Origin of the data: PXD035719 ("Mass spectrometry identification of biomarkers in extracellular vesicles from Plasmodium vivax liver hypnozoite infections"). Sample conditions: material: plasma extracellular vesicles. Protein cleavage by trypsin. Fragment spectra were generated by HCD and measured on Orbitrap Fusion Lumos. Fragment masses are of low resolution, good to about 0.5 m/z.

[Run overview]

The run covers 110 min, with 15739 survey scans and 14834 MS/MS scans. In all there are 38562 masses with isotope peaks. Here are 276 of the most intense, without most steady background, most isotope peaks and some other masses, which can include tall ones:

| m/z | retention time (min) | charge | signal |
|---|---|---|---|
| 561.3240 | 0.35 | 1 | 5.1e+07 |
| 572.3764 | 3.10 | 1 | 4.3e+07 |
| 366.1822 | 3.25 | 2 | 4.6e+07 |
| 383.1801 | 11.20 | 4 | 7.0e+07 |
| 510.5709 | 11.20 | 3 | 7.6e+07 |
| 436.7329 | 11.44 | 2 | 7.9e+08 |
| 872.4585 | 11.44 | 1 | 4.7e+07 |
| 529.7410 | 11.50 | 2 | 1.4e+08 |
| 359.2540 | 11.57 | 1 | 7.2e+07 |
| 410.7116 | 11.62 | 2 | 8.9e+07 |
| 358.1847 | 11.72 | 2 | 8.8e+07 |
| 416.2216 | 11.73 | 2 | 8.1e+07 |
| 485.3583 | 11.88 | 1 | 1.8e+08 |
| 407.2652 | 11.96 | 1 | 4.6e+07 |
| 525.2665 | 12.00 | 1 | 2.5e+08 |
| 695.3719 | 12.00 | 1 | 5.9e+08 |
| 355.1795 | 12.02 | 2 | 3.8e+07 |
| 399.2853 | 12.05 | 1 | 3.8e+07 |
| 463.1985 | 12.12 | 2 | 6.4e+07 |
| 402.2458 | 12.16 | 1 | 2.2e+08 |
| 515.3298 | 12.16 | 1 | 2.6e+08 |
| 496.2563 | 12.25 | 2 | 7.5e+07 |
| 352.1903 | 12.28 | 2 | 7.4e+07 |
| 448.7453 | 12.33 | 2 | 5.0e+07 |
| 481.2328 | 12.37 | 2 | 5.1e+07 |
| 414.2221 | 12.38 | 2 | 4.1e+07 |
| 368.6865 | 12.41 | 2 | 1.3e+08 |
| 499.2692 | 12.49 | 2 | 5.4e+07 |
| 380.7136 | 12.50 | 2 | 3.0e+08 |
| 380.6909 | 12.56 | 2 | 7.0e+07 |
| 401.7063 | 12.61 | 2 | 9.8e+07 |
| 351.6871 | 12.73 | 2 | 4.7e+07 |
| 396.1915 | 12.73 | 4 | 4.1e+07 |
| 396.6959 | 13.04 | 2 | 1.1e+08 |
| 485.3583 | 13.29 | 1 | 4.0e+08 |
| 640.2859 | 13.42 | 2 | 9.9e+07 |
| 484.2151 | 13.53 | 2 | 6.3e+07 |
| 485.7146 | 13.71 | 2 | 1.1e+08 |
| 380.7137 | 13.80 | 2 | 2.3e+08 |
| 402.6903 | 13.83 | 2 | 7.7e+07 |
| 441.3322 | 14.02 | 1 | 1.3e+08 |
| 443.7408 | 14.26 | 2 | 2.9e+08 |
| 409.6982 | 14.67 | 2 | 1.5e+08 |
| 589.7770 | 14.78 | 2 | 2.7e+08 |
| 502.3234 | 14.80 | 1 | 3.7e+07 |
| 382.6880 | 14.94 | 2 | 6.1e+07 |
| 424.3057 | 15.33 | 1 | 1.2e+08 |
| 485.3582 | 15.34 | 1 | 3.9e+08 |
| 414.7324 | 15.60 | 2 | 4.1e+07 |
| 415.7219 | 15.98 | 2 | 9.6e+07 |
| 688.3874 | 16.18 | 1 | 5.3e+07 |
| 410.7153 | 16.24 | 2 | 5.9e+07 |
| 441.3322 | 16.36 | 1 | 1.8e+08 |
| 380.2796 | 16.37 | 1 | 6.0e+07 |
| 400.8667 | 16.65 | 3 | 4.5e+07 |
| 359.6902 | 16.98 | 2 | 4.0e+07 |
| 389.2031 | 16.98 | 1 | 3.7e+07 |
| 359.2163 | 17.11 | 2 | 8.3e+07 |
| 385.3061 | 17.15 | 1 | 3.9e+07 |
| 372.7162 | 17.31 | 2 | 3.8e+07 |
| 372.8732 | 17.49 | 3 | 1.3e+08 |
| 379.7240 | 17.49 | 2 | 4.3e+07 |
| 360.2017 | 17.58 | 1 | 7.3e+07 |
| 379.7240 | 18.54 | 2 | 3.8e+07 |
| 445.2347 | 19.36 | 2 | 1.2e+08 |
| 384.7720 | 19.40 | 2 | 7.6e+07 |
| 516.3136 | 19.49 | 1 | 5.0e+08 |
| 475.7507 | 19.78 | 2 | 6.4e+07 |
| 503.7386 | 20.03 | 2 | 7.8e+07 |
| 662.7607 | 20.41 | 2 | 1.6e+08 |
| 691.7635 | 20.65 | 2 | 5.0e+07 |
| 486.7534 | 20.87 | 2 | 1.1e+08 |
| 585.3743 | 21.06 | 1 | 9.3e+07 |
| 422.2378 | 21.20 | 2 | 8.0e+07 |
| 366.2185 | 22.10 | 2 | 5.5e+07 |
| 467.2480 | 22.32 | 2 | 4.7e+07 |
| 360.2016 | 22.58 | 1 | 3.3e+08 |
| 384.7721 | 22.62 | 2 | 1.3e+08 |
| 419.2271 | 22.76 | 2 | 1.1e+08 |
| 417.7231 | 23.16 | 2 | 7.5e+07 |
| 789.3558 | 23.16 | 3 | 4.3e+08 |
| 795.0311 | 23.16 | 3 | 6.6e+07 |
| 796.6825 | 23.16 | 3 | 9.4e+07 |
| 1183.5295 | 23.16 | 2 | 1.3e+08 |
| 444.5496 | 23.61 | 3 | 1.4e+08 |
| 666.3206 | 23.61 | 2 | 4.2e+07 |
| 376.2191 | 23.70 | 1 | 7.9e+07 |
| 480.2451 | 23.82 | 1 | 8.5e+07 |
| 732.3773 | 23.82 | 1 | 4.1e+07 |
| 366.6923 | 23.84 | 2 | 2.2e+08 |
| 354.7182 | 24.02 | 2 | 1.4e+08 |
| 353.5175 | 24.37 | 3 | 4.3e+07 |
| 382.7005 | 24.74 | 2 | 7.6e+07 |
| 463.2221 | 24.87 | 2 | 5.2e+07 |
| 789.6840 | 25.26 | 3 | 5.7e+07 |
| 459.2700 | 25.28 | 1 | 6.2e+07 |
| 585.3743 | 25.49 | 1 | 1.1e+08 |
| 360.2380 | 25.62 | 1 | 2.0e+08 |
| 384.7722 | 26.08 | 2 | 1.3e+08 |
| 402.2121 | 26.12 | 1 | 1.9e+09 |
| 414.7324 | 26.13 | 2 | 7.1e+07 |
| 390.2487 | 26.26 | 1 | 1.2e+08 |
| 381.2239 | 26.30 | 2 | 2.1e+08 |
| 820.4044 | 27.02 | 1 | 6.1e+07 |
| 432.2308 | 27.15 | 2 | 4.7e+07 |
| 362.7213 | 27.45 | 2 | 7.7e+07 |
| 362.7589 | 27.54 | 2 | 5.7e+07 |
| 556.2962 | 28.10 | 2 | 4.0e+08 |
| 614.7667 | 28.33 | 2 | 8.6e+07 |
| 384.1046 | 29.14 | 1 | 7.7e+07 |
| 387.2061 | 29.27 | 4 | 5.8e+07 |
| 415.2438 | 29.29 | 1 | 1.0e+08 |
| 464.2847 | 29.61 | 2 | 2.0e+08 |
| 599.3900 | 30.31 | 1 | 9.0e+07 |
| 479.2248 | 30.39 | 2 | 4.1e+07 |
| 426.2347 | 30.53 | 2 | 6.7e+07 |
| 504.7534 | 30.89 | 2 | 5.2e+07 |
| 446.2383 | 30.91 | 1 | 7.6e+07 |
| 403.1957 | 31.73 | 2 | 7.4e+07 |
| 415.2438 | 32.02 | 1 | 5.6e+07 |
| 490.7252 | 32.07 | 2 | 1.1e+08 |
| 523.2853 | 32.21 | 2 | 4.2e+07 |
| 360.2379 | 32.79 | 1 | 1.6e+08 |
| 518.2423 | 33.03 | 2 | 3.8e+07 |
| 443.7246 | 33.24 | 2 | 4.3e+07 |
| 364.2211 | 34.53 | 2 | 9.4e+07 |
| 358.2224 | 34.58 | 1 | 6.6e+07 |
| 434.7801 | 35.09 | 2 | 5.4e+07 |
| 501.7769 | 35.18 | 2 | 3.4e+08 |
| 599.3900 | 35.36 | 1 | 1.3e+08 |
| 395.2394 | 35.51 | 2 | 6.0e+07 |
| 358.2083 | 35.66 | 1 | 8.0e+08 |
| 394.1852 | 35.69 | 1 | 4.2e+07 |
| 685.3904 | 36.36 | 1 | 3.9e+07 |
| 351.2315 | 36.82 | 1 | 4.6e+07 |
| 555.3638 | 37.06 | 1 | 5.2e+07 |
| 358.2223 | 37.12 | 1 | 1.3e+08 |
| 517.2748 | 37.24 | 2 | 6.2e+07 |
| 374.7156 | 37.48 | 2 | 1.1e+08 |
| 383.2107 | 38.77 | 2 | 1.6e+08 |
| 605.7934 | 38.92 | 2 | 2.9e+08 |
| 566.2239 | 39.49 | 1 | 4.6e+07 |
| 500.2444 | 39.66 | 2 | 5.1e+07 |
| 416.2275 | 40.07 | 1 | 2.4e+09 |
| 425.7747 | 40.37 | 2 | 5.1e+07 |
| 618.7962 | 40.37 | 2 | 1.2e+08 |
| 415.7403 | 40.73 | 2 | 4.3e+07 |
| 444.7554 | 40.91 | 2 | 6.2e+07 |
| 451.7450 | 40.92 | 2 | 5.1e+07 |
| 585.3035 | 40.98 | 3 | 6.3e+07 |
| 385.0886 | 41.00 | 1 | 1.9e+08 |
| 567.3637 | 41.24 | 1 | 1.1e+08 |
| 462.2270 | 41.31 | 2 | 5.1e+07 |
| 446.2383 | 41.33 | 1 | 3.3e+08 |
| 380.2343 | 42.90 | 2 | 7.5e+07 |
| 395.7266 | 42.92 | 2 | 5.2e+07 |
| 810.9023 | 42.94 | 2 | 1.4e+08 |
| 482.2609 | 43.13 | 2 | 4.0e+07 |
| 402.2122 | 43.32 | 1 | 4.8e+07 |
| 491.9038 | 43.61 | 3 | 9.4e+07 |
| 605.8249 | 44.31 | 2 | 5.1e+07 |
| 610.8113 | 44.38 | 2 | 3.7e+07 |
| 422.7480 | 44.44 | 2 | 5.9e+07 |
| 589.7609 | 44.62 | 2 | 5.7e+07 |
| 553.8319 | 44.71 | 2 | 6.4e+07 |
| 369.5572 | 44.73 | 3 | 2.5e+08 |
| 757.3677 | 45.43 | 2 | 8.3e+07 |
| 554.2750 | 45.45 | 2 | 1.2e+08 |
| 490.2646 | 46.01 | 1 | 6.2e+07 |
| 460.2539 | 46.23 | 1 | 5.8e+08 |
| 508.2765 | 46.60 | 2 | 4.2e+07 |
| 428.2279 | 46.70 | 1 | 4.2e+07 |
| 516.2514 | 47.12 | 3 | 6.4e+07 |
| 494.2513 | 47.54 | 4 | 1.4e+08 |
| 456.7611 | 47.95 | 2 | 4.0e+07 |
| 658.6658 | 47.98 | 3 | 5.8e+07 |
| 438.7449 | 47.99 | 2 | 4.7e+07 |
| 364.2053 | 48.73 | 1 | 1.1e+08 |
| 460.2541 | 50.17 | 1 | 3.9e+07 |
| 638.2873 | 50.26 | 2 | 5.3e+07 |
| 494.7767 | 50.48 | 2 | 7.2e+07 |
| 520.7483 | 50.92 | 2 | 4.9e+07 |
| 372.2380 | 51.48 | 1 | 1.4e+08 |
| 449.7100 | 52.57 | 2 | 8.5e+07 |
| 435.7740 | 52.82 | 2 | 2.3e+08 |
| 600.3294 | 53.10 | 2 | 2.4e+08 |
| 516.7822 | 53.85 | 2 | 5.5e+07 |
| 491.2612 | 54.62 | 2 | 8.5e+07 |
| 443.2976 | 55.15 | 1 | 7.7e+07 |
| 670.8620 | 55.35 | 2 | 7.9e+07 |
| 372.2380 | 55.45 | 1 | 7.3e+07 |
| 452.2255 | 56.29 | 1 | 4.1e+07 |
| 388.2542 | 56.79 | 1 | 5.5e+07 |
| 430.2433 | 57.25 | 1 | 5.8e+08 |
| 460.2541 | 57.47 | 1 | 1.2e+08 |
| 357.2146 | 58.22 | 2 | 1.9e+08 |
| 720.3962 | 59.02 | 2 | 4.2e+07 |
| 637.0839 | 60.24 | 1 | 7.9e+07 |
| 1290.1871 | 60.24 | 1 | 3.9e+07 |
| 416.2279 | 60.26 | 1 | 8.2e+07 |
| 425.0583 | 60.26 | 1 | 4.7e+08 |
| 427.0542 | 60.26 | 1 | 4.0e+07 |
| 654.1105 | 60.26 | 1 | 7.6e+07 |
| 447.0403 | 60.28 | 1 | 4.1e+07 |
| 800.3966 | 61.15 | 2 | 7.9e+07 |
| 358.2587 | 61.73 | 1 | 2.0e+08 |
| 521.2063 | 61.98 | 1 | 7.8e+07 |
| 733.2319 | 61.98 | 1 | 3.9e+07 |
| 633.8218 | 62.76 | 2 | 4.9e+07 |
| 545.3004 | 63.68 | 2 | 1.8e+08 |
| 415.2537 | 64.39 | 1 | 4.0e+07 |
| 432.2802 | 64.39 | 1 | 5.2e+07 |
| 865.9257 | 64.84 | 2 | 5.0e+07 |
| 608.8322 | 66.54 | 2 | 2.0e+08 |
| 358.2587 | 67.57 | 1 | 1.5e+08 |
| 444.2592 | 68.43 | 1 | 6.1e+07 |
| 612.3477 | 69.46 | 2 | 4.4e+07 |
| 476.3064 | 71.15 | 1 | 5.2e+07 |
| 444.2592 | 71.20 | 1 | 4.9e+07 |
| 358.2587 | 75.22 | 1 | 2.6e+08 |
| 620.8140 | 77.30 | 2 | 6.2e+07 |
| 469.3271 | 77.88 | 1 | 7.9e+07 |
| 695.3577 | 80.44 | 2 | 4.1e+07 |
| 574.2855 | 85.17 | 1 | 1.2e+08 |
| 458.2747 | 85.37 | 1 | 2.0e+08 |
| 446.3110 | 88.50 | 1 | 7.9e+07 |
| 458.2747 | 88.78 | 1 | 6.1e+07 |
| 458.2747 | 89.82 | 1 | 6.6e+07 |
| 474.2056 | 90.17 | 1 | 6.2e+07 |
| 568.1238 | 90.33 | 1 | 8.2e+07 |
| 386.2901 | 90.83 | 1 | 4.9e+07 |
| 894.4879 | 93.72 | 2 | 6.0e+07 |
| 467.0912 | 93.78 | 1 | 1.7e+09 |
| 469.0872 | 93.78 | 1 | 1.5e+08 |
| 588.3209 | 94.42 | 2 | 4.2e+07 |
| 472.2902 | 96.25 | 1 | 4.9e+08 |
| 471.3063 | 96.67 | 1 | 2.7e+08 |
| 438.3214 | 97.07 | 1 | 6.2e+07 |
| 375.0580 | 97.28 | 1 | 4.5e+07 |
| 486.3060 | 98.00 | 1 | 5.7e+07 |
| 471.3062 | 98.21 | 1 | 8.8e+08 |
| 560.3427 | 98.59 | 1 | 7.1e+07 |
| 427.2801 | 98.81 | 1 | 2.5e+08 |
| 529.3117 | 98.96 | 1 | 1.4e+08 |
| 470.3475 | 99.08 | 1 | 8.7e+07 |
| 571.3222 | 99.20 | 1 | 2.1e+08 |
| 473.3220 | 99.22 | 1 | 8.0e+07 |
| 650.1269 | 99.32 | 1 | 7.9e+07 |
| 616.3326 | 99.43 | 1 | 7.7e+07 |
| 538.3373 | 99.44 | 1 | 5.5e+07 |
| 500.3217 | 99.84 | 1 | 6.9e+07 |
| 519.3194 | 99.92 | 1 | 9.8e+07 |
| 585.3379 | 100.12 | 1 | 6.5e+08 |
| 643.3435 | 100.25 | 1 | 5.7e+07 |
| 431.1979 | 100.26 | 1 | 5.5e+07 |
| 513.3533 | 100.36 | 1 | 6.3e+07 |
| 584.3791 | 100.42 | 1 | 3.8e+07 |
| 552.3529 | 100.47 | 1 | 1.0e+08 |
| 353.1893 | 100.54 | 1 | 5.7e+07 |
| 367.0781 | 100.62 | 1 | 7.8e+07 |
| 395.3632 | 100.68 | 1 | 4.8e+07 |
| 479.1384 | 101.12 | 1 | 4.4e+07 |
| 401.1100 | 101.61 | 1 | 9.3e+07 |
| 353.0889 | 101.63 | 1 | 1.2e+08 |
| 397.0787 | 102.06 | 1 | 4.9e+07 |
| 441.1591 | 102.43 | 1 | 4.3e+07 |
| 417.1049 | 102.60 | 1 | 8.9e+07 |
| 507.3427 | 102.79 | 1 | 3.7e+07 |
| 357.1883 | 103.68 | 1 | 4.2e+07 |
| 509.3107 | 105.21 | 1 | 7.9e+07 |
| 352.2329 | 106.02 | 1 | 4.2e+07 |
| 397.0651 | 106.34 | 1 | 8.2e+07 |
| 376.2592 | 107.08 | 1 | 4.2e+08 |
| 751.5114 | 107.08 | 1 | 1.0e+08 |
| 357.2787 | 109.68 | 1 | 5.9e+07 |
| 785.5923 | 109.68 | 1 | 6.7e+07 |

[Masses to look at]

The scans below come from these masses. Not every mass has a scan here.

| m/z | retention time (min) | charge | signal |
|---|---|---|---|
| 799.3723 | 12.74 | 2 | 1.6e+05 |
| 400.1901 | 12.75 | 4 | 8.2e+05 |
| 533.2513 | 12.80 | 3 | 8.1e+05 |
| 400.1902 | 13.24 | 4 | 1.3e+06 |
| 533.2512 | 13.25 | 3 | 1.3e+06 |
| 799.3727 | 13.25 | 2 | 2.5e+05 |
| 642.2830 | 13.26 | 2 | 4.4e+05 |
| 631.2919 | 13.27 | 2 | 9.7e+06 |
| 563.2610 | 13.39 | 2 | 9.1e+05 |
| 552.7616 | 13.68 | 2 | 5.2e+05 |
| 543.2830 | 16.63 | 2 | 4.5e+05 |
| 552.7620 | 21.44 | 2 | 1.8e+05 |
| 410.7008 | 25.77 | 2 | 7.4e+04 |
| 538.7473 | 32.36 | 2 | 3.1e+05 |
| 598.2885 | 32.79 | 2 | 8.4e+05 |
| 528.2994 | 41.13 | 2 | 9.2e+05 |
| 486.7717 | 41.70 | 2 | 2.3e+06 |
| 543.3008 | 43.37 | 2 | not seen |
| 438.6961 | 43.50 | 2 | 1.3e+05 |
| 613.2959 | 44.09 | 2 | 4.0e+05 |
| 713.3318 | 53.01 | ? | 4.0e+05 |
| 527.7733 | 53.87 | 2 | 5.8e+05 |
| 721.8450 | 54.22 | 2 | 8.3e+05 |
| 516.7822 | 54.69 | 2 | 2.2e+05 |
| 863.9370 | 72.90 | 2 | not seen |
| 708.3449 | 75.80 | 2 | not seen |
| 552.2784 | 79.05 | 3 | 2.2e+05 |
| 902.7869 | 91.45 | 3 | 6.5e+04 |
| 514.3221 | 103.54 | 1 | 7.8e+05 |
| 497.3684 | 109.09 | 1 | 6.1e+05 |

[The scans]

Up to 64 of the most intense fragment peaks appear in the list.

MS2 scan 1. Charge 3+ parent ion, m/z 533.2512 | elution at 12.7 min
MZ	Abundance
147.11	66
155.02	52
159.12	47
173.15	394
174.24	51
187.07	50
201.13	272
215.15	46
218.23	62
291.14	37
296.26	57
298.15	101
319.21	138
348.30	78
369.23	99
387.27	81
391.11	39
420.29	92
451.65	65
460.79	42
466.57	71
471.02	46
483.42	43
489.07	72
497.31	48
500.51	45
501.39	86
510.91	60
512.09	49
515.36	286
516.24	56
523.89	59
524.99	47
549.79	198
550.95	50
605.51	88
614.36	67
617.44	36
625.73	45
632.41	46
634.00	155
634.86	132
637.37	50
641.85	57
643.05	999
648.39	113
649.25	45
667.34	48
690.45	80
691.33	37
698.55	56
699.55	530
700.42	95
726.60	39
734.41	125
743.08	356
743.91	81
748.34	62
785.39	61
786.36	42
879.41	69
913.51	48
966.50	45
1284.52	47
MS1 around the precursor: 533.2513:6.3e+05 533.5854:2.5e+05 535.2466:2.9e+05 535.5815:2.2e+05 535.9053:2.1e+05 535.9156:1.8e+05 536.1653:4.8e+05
Marked peaks: 147.11: y1 +K, 291.14: y3 +GS, 348.30: y4 +G, 648.39: y6 +HM(+31.99), 785.39: y7 +H, 913.51: y8 +Q, 549.79: y10 2+ +GQ, 614.36: y11 2+ +E, 1284.52: y12 +G, 643.05: y12 2+, 699.55: y13 2+ +I, 743.08: y14 2+ +S, 201.13: b2 +LS, 500.51: b5 +IGE, 726.60: b14 2+, 605.51: y11-H2O 2+, 634.00: y12-H2O 2+, 690.45: y13-H2O 2+, 296.26: b3-H2O, 173.15: a2, 649.25: y6 isotope
Suggested sequence: LSIGEGQQHHM(+31.99)GGSK, 0.90

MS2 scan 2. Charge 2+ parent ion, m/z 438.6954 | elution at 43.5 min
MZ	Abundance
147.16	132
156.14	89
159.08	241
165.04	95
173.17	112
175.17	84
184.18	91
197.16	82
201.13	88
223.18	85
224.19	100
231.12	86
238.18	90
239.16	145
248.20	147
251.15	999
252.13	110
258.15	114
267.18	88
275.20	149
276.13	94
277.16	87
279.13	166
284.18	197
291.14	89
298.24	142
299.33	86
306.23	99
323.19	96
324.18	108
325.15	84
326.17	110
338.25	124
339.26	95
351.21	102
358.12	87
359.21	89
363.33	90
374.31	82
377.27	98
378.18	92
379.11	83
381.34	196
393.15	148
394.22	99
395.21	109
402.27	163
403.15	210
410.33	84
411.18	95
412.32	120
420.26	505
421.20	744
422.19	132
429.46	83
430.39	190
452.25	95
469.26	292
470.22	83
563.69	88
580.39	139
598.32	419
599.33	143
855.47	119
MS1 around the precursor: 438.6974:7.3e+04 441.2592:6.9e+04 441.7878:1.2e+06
Marked peaks: 147.16: y1 +K, 275.20: y2 +Q, 412.32: y3 +H, 469.26: y4 +G, 598.32: y5 +E, 381.34: y6 2+ +Y, 279.13: b2 +DY, 258.15: y2-NH3, 395.21: y3-NH3, 452.25: y4-NH3, 251.15: a2, 470.22: y4 isotope, 599.33: y5 isotope
Suggested sequence: DYEGHQK, 0.99

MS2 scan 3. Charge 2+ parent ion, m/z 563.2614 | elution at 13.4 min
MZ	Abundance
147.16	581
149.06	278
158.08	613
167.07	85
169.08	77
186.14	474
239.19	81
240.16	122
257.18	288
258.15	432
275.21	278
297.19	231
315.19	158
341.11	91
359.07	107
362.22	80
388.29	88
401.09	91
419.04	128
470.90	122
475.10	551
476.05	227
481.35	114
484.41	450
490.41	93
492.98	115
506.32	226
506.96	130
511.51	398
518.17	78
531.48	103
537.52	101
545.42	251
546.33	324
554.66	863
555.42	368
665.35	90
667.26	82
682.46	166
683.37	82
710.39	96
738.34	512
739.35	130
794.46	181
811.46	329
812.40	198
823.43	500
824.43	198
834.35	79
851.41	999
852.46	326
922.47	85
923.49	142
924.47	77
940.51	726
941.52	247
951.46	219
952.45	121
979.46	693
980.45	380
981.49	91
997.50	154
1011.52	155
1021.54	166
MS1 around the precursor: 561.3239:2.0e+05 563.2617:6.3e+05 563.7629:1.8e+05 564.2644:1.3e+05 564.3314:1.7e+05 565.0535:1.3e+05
Marked peaks: 147.16: y1 +K, 275.21: y2 +Q, 388.29: y3 +I, 546.33: y5 +SA, 811.46: y7 +E(+21.98)N, 940.51: y8 +E, 470.90: y8 2+, 1011.52: y9 +A, 506.32: y9 2+, 186.14: b2 +NA, 315.19: b3 +E, 667.26: b6 +E(+21.98)NS, 738.34: b7 +A, 851.41: b8 +I, 979.46: b9 +Q, 257.18: y2-H2O, 258.15: y2-NH3, 794.46: y7-NH3, 922.47: y8-H2O, 923.49: y8-NH3, 169.08: b2-NH3, 297.19: b3-H2O, 834.35: b8-NH3, 158.08: a2, 951.46: a9, 554.66: p-H2O 2+, 739.35: b7 isotope, 812.40: y7 isotope, 852.46: b8 isotope, 924.47: y8-NH3 isotope, 941.52: y8 isotope, 980.45: b9 isotope
Suggested sequence: NAEENSAIQK, carrying a sodium ion in place of a proton (+21.982 Da) at an undetermined site, 0.90

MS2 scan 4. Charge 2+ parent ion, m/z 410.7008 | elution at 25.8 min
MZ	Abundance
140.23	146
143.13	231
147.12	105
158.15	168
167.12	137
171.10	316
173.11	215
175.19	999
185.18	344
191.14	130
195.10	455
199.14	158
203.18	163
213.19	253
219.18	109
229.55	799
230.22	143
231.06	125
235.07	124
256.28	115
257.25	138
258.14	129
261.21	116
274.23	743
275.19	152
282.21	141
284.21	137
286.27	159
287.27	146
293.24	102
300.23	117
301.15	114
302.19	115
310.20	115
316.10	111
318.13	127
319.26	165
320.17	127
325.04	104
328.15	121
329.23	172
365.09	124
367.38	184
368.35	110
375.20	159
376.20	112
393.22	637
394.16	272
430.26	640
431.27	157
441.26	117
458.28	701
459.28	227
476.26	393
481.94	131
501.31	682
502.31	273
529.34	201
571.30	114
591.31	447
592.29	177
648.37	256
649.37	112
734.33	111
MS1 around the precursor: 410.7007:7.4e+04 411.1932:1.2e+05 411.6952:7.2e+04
Marked peaks: 329.23: y3 +RGP, 430.26: y4 +T, 501.31: y5 +A, 320.17: b3 +GDF, 302.19: b3-H2O, 173.11: b2 or y2, 648.37: y6 or b6, 431.27: y4 isotope, 502.31: y5 isotope
Suggested sequence: GDFATRGP, 0.70 or anything else, 0.30

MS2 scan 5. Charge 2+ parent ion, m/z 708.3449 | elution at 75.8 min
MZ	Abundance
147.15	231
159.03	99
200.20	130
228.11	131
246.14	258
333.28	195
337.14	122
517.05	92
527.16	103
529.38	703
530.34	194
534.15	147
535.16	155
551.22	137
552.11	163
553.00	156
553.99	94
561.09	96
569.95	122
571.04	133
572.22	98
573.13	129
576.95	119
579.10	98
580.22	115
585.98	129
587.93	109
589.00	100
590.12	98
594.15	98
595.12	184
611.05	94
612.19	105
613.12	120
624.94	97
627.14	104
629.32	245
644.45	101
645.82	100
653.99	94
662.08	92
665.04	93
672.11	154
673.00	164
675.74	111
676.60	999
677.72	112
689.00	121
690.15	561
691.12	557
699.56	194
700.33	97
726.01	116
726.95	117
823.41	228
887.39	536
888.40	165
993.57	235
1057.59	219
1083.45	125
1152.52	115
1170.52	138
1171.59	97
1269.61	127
Marked peaks: -
Suggested sequence: no confident match

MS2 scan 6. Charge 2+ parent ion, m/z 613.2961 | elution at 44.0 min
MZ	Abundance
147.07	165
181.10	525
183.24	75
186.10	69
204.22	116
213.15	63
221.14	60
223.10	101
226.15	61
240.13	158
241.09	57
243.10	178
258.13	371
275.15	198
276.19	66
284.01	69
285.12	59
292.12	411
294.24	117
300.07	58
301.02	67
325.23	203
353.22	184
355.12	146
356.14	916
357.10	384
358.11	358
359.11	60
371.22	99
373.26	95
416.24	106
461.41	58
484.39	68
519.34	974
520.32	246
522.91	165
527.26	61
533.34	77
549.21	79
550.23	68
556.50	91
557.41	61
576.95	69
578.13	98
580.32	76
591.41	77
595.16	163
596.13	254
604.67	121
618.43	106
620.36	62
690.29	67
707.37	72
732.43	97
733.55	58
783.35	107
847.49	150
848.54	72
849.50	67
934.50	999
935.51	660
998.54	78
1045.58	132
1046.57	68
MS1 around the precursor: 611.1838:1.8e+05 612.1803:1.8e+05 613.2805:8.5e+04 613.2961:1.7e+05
Marked peaks: 147.07: y1 +K, 294.24: y2 +F, 519.34: y4 +PQ, 618.43: y5 +V, 732.43: y6 +N, 847.49: y7 +D, 934.50: y8 +S, 292.12: b2 +YQ, 707.37: b6, 1045.58: y9-NH3, 522.91: y9-H2O 2+, 275.15: b2-NH3, 690.29: b6-NH3, 580.32: a5, 604.67: p-H2O 2+, 520.32: y4 isotope, 733.55: y6 isotope, 848.54: y7 isotope, 935.51: y8 isotope, 1046.57: y9-NH3 isotope
Suggested sequence: YQSDNVPQFK, 0.99

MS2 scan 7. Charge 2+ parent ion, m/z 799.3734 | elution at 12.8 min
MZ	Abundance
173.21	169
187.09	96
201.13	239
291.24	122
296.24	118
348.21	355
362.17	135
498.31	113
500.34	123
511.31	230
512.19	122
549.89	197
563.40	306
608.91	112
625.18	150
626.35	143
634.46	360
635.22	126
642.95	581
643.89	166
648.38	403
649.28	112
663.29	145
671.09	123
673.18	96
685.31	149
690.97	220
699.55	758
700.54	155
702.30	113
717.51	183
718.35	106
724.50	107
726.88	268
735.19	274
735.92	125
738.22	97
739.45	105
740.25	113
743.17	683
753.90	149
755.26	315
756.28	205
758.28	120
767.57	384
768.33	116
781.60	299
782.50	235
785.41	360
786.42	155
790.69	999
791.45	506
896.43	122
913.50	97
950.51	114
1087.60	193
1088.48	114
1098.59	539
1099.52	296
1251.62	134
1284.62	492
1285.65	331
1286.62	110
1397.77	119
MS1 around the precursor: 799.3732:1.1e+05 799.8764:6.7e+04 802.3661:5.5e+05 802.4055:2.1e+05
The same neutral mass as scan 1, at another charge and at about the same time. Shared peaks include that scan's y6, y7, y8, y10 2+, y12, y12 2+, y13 2+ and y14 2+.
Marked peaks: 291.24: y3 +GSK, 348.21: y4 +G, 511.31: y5 +M(+31.99), 648.38: y6 +H, 785.41: y7 +H, 913.50: y8 +Q, 1098.59: y10 +GQ, 549.89: y10 2+, 1284.62: y12 +GE, 642.95: y12 2+, 1397.77: y13 +I, 699.55: y13 2+, 743.17: y14 2+ +S, 201.13: b2 +LS, 500.34: b5 +IGE, 685.31: b7 +GQ, 950.51: b9 +QH, 1087.60: b10 +H, 896.43: y8-NH3, 296.24: b3-H2O, 173.21: a2, 790.69: p-H2O 2+, 649.28: y6 isotope, 786.42: y7 isotope, 1088.48: b10 isotope, 1099.52: y10 isotope, 1285.65: y12 isotope
Suggested sequence: LSIGEGQQHHM(+31.99)GGSK, 0.90

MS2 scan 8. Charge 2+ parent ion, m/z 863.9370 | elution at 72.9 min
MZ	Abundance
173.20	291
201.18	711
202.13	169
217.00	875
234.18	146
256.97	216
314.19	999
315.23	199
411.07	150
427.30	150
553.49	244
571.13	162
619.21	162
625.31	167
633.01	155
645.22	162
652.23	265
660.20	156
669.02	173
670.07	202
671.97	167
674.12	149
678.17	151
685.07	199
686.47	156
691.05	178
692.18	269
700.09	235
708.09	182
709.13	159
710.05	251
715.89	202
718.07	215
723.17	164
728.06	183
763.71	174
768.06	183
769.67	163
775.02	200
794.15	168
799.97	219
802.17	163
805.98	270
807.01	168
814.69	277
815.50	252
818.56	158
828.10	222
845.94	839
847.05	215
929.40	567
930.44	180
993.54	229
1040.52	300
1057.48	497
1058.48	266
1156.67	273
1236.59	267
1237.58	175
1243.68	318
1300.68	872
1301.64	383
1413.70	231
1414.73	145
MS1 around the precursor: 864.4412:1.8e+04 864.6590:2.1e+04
Marked peaks: 234.18: y2 +SK, 929.40: y8, 1057.48: y9 +Q, 1156.67: y10 +V, 1243.68: y11 +S, 1300.68: y12 +G, 1413.70: y13 +L, 201.18: b2 +SL, 314.19: b3 +L, 427.30: b4 +L, 1040.52: y9-NH3, 553.49: b6-H2O, 173.20: a2, 930.44: y8 isotope, 1058.48: y9 isotope, 1301.64: y12 isotope, 1414.73: y13 isotope
Suggested sequence: SLLLGSVQGYM(+15.99)EQASK, 0.99

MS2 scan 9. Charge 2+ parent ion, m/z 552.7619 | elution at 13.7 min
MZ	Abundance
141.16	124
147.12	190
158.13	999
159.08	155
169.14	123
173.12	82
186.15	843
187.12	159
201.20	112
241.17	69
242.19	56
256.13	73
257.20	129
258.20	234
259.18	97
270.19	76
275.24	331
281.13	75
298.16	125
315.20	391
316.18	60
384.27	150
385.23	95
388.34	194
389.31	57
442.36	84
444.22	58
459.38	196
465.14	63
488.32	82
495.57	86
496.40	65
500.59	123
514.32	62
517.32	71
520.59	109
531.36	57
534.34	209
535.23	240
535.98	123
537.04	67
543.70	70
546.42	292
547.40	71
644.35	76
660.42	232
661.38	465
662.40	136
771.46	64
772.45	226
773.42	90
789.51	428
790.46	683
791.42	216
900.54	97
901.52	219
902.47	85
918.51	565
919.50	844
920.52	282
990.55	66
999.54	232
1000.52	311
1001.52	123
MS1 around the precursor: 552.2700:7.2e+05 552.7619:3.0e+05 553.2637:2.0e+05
Against scan 3, this peptide measures about 21.00 Da lighter. Shared peaks include that scan's b2, b3, y1, y2, y3 and y5. Shifted by that mass: that scan's y7 to 790.46, y8 to 919.50, y9 to 990.55.
Marked peaks: 147.12: y1 +K, 275.24: y2 +Q, 388.34: y3 +I, 459.38: y4 +A, 546.42: y5 +S, 661.38: y6 +N(+0.98), 790.46: y7 +E, 919.50: y8 +E, 990.55: y9 +A, 186.15: b2 +NA, 315.20: b3 +E, 444.22: b4 +E, 257.20: y2-H2O, 258.20: y2-NH3, 442.36: y4-NH3, 644.35: y6-NH3, 772.45: y7-H2O, 901.52: y8-H2O, 169.14: b2-NH3, 298.16: b3-NH3, 158.13: a2, 531.36: a5, 389.31: y3 isotope, 547.40: y5 isotope, 662.40: y6 isotope, 791.42: y7 isotope, 920.52: y8 isotope
Suggested sequence: NAEEN(+0.98)SAIQK, 0.95

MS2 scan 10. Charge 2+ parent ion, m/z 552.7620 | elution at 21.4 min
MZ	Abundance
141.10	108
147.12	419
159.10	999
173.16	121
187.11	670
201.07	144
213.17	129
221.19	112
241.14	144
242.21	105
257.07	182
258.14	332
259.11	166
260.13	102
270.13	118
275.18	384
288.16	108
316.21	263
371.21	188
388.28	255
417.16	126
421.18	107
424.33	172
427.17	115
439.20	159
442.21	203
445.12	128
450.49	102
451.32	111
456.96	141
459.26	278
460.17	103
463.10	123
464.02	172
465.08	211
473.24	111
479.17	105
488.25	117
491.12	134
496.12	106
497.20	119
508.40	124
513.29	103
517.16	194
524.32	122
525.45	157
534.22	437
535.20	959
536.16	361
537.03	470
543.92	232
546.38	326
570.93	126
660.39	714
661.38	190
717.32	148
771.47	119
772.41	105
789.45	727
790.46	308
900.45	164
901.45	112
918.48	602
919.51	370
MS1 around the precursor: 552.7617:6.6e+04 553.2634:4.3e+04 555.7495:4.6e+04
The same precursor as scan 9, but 8 min later. A modification may sit on another residue here, which would move the fragments between the two sites. Recurring here: scan 9's y1, y2, y3, y4 and y5.
Marked peaks: 147.12: y1 +K, 275.18: y2 +Q, 388.28: y3 +I, 459.26: y4 +A, 546.38: y5 +S, 660.39: y6 +N, 789.45: y7 +E, 918.48: y8 +E, 187.11: b2 +N(+0.98)A, 316.21: b3 +E, 445.12: b4 +E, 717.32: b7 +NSA, 258.14: y2-NH3, 371.21: y3-NH3, 900.45: y8-H2O, 427.17: b4-H2O, 159.10: a2, 288.16: a3, 417.16: a4, 543.92: p-H2O 2+, 460.17: y4 isotope, 661.38: y6 isotope, 790.46: y7 isotope, 919.51: y8 isotope
Suggested sequence: N(+0.98)AEENSAIQK, 0.98

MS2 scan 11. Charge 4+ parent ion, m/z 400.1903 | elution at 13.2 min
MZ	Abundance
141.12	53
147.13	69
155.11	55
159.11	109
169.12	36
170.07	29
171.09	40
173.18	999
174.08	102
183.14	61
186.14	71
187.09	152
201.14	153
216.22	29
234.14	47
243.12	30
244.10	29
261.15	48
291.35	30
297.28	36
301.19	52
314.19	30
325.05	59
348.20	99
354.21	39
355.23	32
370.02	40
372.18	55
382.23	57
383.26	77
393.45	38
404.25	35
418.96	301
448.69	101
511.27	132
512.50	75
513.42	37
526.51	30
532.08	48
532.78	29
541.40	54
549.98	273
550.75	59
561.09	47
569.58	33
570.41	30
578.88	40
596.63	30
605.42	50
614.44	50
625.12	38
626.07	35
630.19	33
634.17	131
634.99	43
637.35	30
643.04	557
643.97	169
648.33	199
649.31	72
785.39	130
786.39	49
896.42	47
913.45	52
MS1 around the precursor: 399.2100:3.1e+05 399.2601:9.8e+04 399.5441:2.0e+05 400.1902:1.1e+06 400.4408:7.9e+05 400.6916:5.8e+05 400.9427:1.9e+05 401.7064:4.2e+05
The same neutral mass as scan 7, in a different charge state and at about the same time. Shared peaks include scan 7's b2, y4, y5, y6, y7, y8, y10 2+ and y12 2+.
Marked peaks: 147.13: y1 +K, 234.14: y2 +S, 348.20: y4 +GG, 511.27: y5 +M(+31.99), 648.33: y6 +H, 785.39: y7 +H, 913.45: y8 +Q, 549.98: y10 2+ +GQ, 614.44: y11 2+ +E, 643.04: y12 2+ +G, 201.14: b2 +LS, 314.19: b3 +I, 183.14: b2-H2O, 173.18: a2, 448.69: y8-NH3 2+ or y8-H2O 2+, 649.31: y6 isotope, 786.39: y7 isotope
Suggested sequence: LSIGEGQQHHM(+31.99)GGSK, 0.90

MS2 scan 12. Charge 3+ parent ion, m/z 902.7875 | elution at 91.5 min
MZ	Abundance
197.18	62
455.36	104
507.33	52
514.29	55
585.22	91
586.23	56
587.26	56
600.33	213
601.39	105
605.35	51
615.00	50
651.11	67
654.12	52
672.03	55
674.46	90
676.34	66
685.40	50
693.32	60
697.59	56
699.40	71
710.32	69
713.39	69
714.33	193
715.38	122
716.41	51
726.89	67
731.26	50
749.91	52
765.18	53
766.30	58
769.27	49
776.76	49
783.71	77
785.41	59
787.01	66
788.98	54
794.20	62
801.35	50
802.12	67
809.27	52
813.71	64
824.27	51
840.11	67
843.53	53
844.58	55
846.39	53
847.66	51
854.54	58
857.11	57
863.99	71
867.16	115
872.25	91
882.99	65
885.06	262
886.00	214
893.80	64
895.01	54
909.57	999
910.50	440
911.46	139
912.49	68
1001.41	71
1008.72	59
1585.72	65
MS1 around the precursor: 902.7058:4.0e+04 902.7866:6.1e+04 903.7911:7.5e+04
Marked peaks: 600.33: y5, 713.39: y6 +L, 909.57: y8 +PV, 455.36: y8 2+, 1008.72: y9 +V, 514.29: b5, 585.22: b6 +A, 714.33: b7 +E, 785.41: b8 +A, 1001.41: b10 +ES, 693.32: b14 2+, 1585.72: b16 +EA, 601.39: y5 isotope, 910.50: y8 isotope
Suggested sequence: AESPEAEAESPLSSEALVPVLPAQER, 0.90

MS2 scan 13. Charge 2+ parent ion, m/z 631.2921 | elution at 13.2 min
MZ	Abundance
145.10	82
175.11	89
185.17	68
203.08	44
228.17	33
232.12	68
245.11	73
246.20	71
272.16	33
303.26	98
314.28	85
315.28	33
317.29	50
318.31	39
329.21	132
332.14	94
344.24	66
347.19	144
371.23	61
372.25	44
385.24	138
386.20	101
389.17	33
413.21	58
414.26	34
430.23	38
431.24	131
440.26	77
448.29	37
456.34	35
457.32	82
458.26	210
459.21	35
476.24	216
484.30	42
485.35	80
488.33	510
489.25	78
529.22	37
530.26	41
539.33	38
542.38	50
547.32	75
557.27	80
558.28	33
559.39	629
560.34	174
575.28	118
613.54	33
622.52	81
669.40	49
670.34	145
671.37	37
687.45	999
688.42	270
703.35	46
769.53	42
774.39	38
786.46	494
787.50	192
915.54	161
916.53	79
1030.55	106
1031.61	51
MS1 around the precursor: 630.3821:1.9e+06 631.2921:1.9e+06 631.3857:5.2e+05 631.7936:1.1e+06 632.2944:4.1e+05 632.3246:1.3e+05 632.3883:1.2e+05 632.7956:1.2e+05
Marked peaks: 175.11: y1 +R, 303.26: y2 +Q, 431.24: y3 +Q, 488.33: y4 +G, 559.39: y5 +A, 687.45: y6 +Q, 344.24: y6 2+, 786.46: y7 +V, 915.54: y8 +E, 1030.55: y9 +D, 145.10: b2 +SG, 232.12: b3 +S, 347.19: b4 +D, 476.24: b5 +E, 575.28: b6 +V, 703.35: b7 +Q, 774.39: b8 +A, 413.21: y3-H2O, 542.38: y5-NH3, 669.40: y6-H2O, 670.34: y6-NH3, 769.53: y7-NH3, 329.21: b4-H2O, 458.26: b5-H2O, 557.27: b6-H2O, 448.29: a5, 547.32: a6, 622.52: p-H2O 2+, 489.25: y4 isotope, 558.28: b6-H2O isotope, 560.34: y5 isotope, 671.37: y6-NH3 isotope, 688.42: y6 isotope, 787.50: y7 isotope, 916.53: y8 isotope, 1031.61: y9 isotope
Suggested sequence: SGSDEVQAGQQR, 0.99

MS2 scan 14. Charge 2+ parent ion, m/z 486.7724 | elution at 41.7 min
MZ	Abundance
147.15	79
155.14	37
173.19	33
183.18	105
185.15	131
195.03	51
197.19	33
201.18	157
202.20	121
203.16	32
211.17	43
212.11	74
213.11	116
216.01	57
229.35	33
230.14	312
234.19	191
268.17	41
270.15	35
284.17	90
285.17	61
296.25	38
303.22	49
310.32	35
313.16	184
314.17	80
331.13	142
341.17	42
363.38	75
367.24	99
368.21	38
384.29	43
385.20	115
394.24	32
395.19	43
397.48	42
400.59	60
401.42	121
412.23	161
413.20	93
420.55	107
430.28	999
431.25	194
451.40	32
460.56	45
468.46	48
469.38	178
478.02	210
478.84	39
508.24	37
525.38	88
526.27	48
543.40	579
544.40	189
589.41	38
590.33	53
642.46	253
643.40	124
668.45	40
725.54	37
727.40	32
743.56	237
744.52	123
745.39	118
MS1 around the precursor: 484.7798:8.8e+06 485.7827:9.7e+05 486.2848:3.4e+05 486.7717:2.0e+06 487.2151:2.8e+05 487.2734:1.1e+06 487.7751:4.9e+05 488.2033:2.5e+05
Marked peaks: 147.15: y1 +K, 234.19: y2 +S, 430.28: y4 +PV, 543.40: y5 +I, 642.46: y6 +V, 743.56: y7 +T, 230.14: b2 +DN, 331.13: b3 +T, 725.54: y7-H2O, 212.11: b2-H2O, 213.11: b2-NH3, 313.16: b3-H2O, 412.23: b4-H2O, 303.22: a3, 525.38: y5-H2O or b5-H2O, 478.02: p-H2O 2+, 431.25: y4 isotope, 544.40: y5 isotope, 643.40: y6 isotope, 744.52: y7 isotope
Suggested sequence: DNTVIPVSK, 0.99

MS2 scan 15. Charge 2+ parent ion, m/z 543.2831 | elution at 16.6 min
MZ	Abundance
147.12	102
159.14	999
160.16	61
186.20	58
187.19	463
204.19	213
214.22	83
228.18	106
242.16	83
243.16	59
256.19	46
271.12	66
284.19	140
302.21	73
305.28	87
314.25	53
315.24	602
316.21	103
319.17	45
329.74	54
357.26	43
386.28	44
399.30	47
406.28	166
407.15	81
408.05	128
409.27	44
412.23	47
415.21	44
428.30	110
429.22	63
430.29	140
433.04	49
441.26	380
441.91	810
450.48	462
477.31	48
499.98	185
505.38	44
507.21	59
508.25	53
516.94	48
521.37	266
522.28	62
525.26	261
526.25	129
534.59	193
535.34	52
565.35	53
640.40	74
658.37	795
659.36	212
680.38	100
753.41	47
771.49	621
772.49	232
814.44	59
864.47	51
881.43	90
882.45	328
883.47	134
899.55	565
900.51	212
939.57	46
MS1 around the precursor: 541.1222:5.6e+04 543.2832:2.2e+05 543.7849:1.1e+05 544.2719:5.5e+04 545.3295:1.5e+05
Marked peaks: 147.12: y1 +K, 204.19: y2 +G, 305.28: y3 +T, 406.28: y4 +T, 521.37: y5 +D, 658.37: y6 +H, 329.74: y6 2+, 771.49: y7 +I, 386.28: y7 2+, 899.55: y8 +Q, 450.48: y8 2+, 499.98: y9 2+ +V, 187.19: b2 +SV, 315.24: b3 +Q, 428.30: b4 +I, 565.35: b5 +H, 680.38: b6 +D, 882.45: b8 +TT, 441.91: b8 2+, 939.57: b9 +G, 186.20: y2-H2O, 640.40: y6-H2O, 881.43: y8-H2O, 864.47: b8-H2O, 159.14: a2, 534.59: p-H2O 2+, 522.28: y5 isotope, 659.36: y6 isotope, 772.49: y7 isotope, 883.47: b8 isotope, 900.51: y8 isotope
Suggested sequence: SVQIHDTTGK, 0.99

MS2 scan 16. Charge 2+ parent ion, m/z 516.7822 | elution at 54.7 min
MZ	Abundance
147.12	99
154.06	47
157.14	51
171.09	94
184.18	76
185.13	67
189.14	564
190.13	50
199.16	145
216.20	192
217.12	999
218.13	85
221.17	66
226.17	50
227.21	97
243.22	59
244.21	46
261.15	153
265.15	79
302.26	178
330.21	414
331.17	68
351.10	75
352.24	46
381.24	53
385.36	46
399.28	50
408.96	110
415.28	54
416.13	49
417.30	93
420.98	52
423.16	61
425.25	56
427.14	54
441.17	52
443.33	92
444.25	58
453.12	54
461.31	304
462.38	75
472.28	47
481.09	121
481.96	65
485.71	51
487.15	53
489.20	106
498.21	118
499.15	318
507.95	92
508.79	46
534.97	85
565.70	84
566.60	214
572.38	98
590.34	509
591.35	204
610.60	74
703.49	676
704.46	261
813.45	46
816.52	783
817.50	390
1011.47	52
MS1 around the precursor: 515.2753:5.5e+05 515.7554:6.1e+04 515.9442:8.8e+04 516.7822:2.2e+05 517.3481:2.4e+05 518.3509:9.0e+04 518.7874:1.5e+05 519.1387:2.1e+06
Marked peaks: 147.12: y1 +K, 261.15: y2 +N, 461.31: y4 +SL, 590.34: y5 +E, 703.49: y6 +L, 816.52: y7 +L, 408.96: y7 2+, 217.12: b2 +SE, 330.21: b3 +L, 443.33: b4 +L, 572.38: b5 +E, 243.22: y2-H2O, 199.16: b2-H2O, 425.25: b4-H2O, 189.14: a2, 302.26: a3, 415.28: a4, 507.95: p-H2O 2+, 462.38: y4 isotope, 591.35: y5 isotope, 704.46: y6 isotope, 817.50: y7 isotope
Suggested sequence: SELLESLNK, 0.99

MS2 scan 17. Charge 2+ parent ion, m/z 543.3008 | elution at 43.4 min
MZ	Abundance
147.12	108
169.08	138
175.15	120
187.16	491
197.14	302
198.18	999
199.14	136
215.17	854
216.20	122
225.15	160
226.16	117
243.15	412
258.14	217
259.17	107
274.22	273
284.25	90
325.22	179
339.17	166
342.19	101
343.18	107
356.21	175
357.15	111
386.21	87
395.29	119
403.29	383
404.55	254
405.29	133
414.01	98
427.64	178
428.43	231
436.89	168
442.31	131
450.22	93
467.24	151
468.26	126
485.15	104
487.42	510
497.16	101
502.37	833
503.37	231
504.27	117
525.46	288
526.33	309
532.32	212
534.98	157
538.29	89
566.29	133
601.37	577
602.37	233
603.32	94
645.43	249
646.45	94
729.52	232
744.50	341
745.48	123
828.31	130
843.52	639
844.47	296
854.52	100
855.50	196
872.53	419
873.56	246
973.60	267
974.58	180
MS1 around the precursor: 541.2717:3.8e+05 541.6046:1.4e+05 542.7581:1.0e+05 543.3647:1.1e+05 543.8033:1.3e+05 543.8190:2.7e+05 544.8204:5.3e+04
Marked peaks: 175.15: y1 +R, 274.22: y2 +V, 403.29: y3 +E, 502.37: y4 +V, 601.37: y5 +V, 729.52: y6 +Q, 843.52: y7 +N, 243.15: b2 +EI, 386.21: y3-NH3, 225.15: b2-H2O, 339.17: b3-H2O, 467.24: b4-H2O, 566.29: b5-H2O, 215.17: a2, 503.37: y4 isotope, 602.37: y5 isotope, 844.47: y7 isotope
Suggested sequence: EINQVVEVR, 0.99

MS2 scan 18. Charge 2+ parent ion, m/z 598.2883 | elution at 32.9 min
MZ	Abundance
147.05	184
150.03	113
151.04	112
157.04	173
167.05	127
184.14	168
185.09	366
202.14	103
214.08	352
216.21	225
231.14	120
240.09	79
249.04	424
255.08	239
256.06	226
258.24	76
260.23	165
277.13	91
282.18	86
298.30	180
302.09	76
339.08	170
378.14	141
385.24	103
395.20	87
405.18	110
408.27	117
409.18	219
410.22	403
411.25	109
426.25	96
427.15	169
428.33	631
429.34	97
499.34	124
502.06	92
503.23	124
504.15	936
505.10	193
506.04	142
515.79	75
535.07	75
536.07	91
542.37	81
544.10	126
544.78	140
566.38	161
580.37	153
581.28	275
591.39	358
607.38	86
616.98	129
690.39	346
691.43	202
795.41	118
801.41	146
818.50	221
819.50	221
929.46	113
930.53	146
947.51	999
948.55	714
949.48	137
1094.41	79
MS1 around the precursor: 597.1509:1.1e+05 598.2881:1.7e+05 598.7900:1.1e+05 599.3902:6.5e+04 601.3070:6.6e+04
Marked peaks: 147.05: y1 +K, 260.23: y2 +L, 428.33: y4 +PA, 591.39: y5 +M(+31.99), 690.39: y6 +V, 818.50: y7 +Q, 947.51: y8 +E, 1094.41: y9 +M(+15.99), 249.04: b2 +TM(+15.99), 378.14: b3 +E, 801.41: y7-NH3, 929.46: y8-H2O, 231.14: b2-H2O, 410.22: y7 2+ or y4-H2O, 429.34: y4 isotope, 691.43: y6 isotope, 948.55: y8 isotope
Suggested sequence: TM(+15.99)EQVM(+31.99)PALK, 0.90

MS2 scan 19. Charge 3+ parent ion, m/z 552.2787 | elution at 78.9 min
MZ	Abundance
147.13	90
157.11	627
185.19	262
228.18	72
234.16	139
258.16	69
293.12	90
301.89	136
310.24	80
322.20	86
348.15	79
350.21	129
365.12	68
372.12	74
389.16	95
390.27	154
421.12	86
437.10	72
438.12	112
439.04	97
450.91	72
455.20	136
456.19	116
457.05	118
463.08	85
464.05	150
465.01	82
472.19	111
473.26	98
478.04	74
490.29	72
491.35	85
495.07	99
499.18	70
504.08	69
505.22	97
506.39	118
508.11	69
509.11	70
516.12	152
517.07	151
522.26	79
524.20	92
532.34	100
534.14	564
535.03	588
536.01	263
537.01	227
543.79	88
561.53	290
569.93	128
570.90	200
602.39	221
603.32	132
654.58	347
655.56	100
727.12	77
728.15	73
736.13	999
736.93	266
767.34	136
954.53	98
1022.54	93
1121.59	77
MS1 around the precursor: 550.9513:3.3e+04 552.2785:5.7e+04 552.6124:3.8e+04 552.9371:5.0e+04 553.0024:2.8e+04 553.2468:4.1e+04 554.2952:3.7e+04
Marked peaks: -
Suggested sequence: unknown

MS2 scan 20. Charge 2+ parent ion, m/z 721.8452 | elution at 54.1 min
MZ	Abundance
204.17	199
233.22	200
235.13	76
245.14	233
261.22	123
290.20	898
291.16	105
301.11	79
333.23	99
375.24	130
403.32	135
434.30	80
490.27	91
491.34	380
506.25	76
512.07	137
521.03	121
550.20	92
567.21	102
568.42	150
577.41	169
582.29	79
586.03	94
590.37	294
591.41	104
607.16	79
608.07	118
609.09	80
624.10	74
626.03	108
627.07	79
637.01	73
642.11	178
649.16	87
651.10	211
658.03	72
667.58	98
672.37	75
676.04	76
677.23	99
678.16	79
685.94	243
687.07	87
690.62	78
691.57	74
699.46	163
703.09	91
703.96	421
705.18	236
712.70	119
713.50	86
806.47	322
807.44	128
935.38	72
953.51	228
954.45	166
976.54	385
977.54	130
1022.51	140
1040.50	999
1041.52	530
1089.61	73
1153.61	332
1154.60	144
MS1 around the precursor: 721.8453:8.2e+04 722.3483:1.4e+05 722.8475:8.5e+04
Marked peaks: 204.17: y2 +GK, 333.23: y3 +E, 434.30: y4 +T, 491.34: y5 +G, 590.37: y6 +V, 806.47: y8 +TD, 953.51: y9 +M(+15.99), 1040.50: y10 +S, 521.03: y10 2+, 1153.61: y11 +L, 577.41: y11 2+, 651.10: y12 2+ +F, 290.20: b3 +AAF, 403.32: b4 +L, 490.27: b5 +S, 1022.51: y10-H2O, 375.24: a4, 591.41: y6 isotope, 807.44: y8 isotope, 954.45: y9 isotope, 1041.52: y10 isotope, 1154.60: y11 isotope
Suggested sequence: AAFLSM(+15.99)TDVGTEGK, 0.99

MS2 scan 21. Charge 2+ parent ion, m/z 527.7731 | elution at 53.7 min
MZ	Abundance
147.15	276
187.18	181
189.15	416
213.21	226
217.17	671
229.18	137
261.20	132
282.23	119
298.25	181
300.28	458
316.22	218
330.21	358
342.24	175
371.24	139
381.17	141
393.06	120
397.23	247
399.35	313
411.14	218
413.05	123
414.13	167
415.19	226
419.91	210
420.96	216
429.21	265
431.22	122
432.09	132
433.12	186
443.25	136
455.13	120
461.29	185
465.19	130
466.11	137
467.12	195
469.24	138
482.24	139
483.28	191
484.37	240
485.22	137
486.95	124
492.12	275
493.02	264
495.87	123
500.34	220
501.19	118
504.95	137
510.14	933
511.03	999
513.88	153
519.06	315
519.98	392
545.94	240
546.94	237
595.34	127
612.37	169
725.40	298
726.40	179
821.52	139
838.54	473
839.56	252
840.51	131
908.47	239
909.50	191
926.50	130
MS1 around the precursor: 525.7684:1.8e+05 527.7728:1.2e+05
Compared with scan 16, this peptide measures about 21.98 Da heavier. Shared peaks include that scan's b2, b3, b4, y1, y2 and y4. Shifted by that mass, divided by the ion's charge: scan 16's y5 to 612.37, y6 to 725.40, y7 to 838.54, y7 2+ to 419.91.
Marked peaks: 147.15: y1 +K, 261.20: y2 +N, 461.29: y4 +SL, 612.37: y5 +E(+21.98), 725.40: y6 +L, 838.54: y7 +L, 419.91: y7 2+, 484.37: y8 2+ +E, 217.17: b2 +SE, 330.21: b3 +L, 443.25: b4 +L, 908.47: b8, 595.34: y5-NH3, 821.52: y7-NH3, 189.15: a2, 519.06: p-H2O 2+, 726.40: y6 isotope, 839.56: y7 isotope
Suggested sequence: SELLESLNK plus a sodium ion in place of a proton (+21.982 Da), site not determined, 0.90

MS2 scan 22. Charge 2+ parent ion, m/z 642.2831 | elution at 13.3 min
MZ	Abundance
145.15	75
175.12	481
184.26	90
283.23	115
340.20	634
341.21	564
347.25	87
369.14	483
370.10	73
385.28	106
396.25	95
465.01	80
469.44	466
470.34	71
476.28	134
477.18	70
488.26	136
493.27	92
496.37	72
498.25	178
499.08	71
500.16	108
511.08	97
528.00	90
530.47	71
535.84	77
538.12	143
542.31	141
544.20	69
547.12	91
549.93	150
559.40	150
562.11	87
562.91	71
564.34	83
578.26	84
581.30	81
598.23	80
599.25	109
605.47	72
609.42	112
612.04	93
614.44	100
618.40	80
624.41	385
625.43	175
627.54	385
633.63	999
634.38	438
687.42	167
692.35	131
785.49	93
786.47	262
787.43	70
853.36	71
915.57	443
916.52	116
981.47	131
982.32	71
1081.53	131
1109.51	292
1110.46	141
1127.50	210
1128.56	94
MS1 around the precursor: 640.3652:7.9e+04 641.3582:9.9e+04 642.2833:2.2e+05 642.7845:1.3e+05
Against scan 13, this peptide measures about 21.98 Da heavier. Recurring here: scan 13's b2, y1, y4, y5, y6, y7 and y8. Moved by the same mass: that scan's b4 to 369.14, b5 to 498.25.
Marked peaks: 175.12: y1 +R, 488.26: y4 +GQQ, 559.40: y5 +A, 687.42: y6 +Q, 786.47: y7 +V, 915.57: y8 +E, 145.15: b2 +SG, 369.14: b4 +SD(+21.98), 498.25: b5 +E, 853.36: b9, 981.47: b10 +Q, 1109.51: b11 +Q, 542.31: y5-NH3, 1081.53: a11, 633.63: p-H2O 2+, 370.10: b4 isotope, 499.08: b5 isotope, 787.43: y7 isotope, 916.52: y8 isotope, 982.32: b10 isotope, 1110.46: b11 isotope
Suggested sequence: SGSDEVQAGQQR plus a sodium ion in place of a proton (+21.982 Da), site not determined, 0.90

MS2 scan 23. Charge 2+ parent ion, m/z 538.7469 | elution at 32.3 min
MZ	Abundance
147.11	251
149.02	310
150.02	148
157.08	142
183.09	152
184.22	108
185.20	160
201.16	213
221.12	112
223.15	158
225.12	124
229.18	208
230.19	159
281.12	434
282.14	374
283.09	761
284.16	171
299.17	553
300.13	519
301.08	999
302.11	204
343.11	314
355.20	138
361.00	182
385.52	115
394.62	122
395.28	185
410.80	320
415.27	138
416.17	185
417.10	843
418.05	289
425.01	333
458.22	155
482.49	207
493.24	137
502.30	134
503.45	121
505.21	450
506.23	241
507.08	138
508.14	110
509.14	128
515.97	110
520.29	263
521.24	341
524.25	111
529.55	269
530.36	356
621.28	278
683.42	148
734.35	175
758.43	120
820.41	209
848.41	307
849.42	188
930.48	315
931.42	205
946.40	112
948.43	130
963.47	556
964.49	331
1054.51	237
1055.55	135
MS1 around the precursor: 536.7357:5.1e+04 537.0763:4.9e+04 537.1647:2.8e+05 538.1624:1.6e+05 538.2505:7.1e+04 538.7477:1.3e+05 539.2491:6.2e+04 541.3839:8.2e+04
Marked peaks: 147.11: y1 +K, 284.16: y2 +D(+21.98), 458.22: y4 +SS, 621.28: y5 +Y, 734.35: y6 +I, 848.41: y7 +N, 425.01: y7 2+, 963.47: y8 +D, 482.49: y8 2+, 229.18: b2 +LD, 343.11: b3 +N, 930.48: b8, 946.40: y8-NH3, 201.16: a2, 849.42: y7 isotope, 931.42: b8 isotope, 964.49: y8 isotope
Suggested sequence: LDNIYSSDK and a sodium ion in place of a proton (+21.982 Da), position not fixed by the fragments, 0.90

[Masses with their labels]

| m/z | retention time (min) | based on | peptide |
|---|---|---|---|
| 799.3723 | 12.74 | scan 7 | LSIGEGQQHHM(+31.99)GGSK |
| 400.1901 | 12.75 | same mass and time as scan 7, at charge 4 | LSIGEGQQHHM(+31.99)GGSK |
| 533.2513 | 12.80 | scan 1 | LSIGEGQQHHM(+31.99)GGSK |
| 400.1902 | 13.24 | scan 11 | LSIGEGQQHHM(+31.99)GGSK |
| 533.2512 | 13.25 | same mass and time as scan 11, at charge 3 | LSIGEGQQHHM(+31.99)GGSK |
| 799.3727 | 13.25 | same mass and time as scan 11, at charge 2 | LSIGEGQQHHM(+31.99)GGSK |
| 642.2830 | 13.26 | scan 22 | SGSDEVQAGQQR + a sodium ion in place of a proton (+21.982 Da) (site open) |
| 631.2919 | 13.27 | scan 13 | SGSDEVQAGQQR |
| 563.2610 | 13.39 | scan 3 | NAEENSAIQK + a sodium ion in place of a proton (+21.982 Da) (site open) |
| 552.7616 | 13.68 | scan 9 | NAEEN(+0.98)SAIQK |
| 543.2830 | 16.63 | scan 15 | SVQIHDTTGK |
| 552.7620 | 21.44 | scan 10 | N(+0.98)AEENSAIQK |
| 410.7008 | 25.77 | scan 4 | GDFATRGP (uncertain) |
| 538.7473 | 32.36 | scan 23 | LDNIYSSDK with a sodium ion in place of a proton (+21.982 Da) (unlocalised) |
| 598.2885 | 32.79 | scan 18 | TM(+15.99)EQVM(+31.99)PALK |
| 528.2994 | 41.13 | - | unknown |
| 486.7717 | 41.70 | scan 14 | DNTVIPVSK |
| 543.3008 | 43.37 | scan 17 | EINQVVEVR |
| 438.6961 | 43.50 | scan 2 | DYEGHQK |
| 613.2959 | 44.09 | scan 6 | YQSDNVPQFK |
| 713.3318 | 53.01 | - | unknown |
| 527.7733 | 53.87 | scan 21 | SELLESLNK, carrying a sodium ion in place of a proton (+21.982 Da) at an undetermined site |
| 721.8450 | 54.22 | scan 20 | AAFLSM(+15.99)TDVGTEGK |
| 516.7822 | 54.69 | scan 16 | SELLESLNK |
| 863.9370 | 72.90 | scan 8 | SLLLGSVQGYM(+15.99)EQASK |
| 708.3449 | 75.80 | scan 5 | unknown |
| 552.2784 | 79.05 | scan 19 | unknown |
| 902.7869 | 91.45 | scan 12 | AESPEAEAESPLSSEALVPVLPAQER |
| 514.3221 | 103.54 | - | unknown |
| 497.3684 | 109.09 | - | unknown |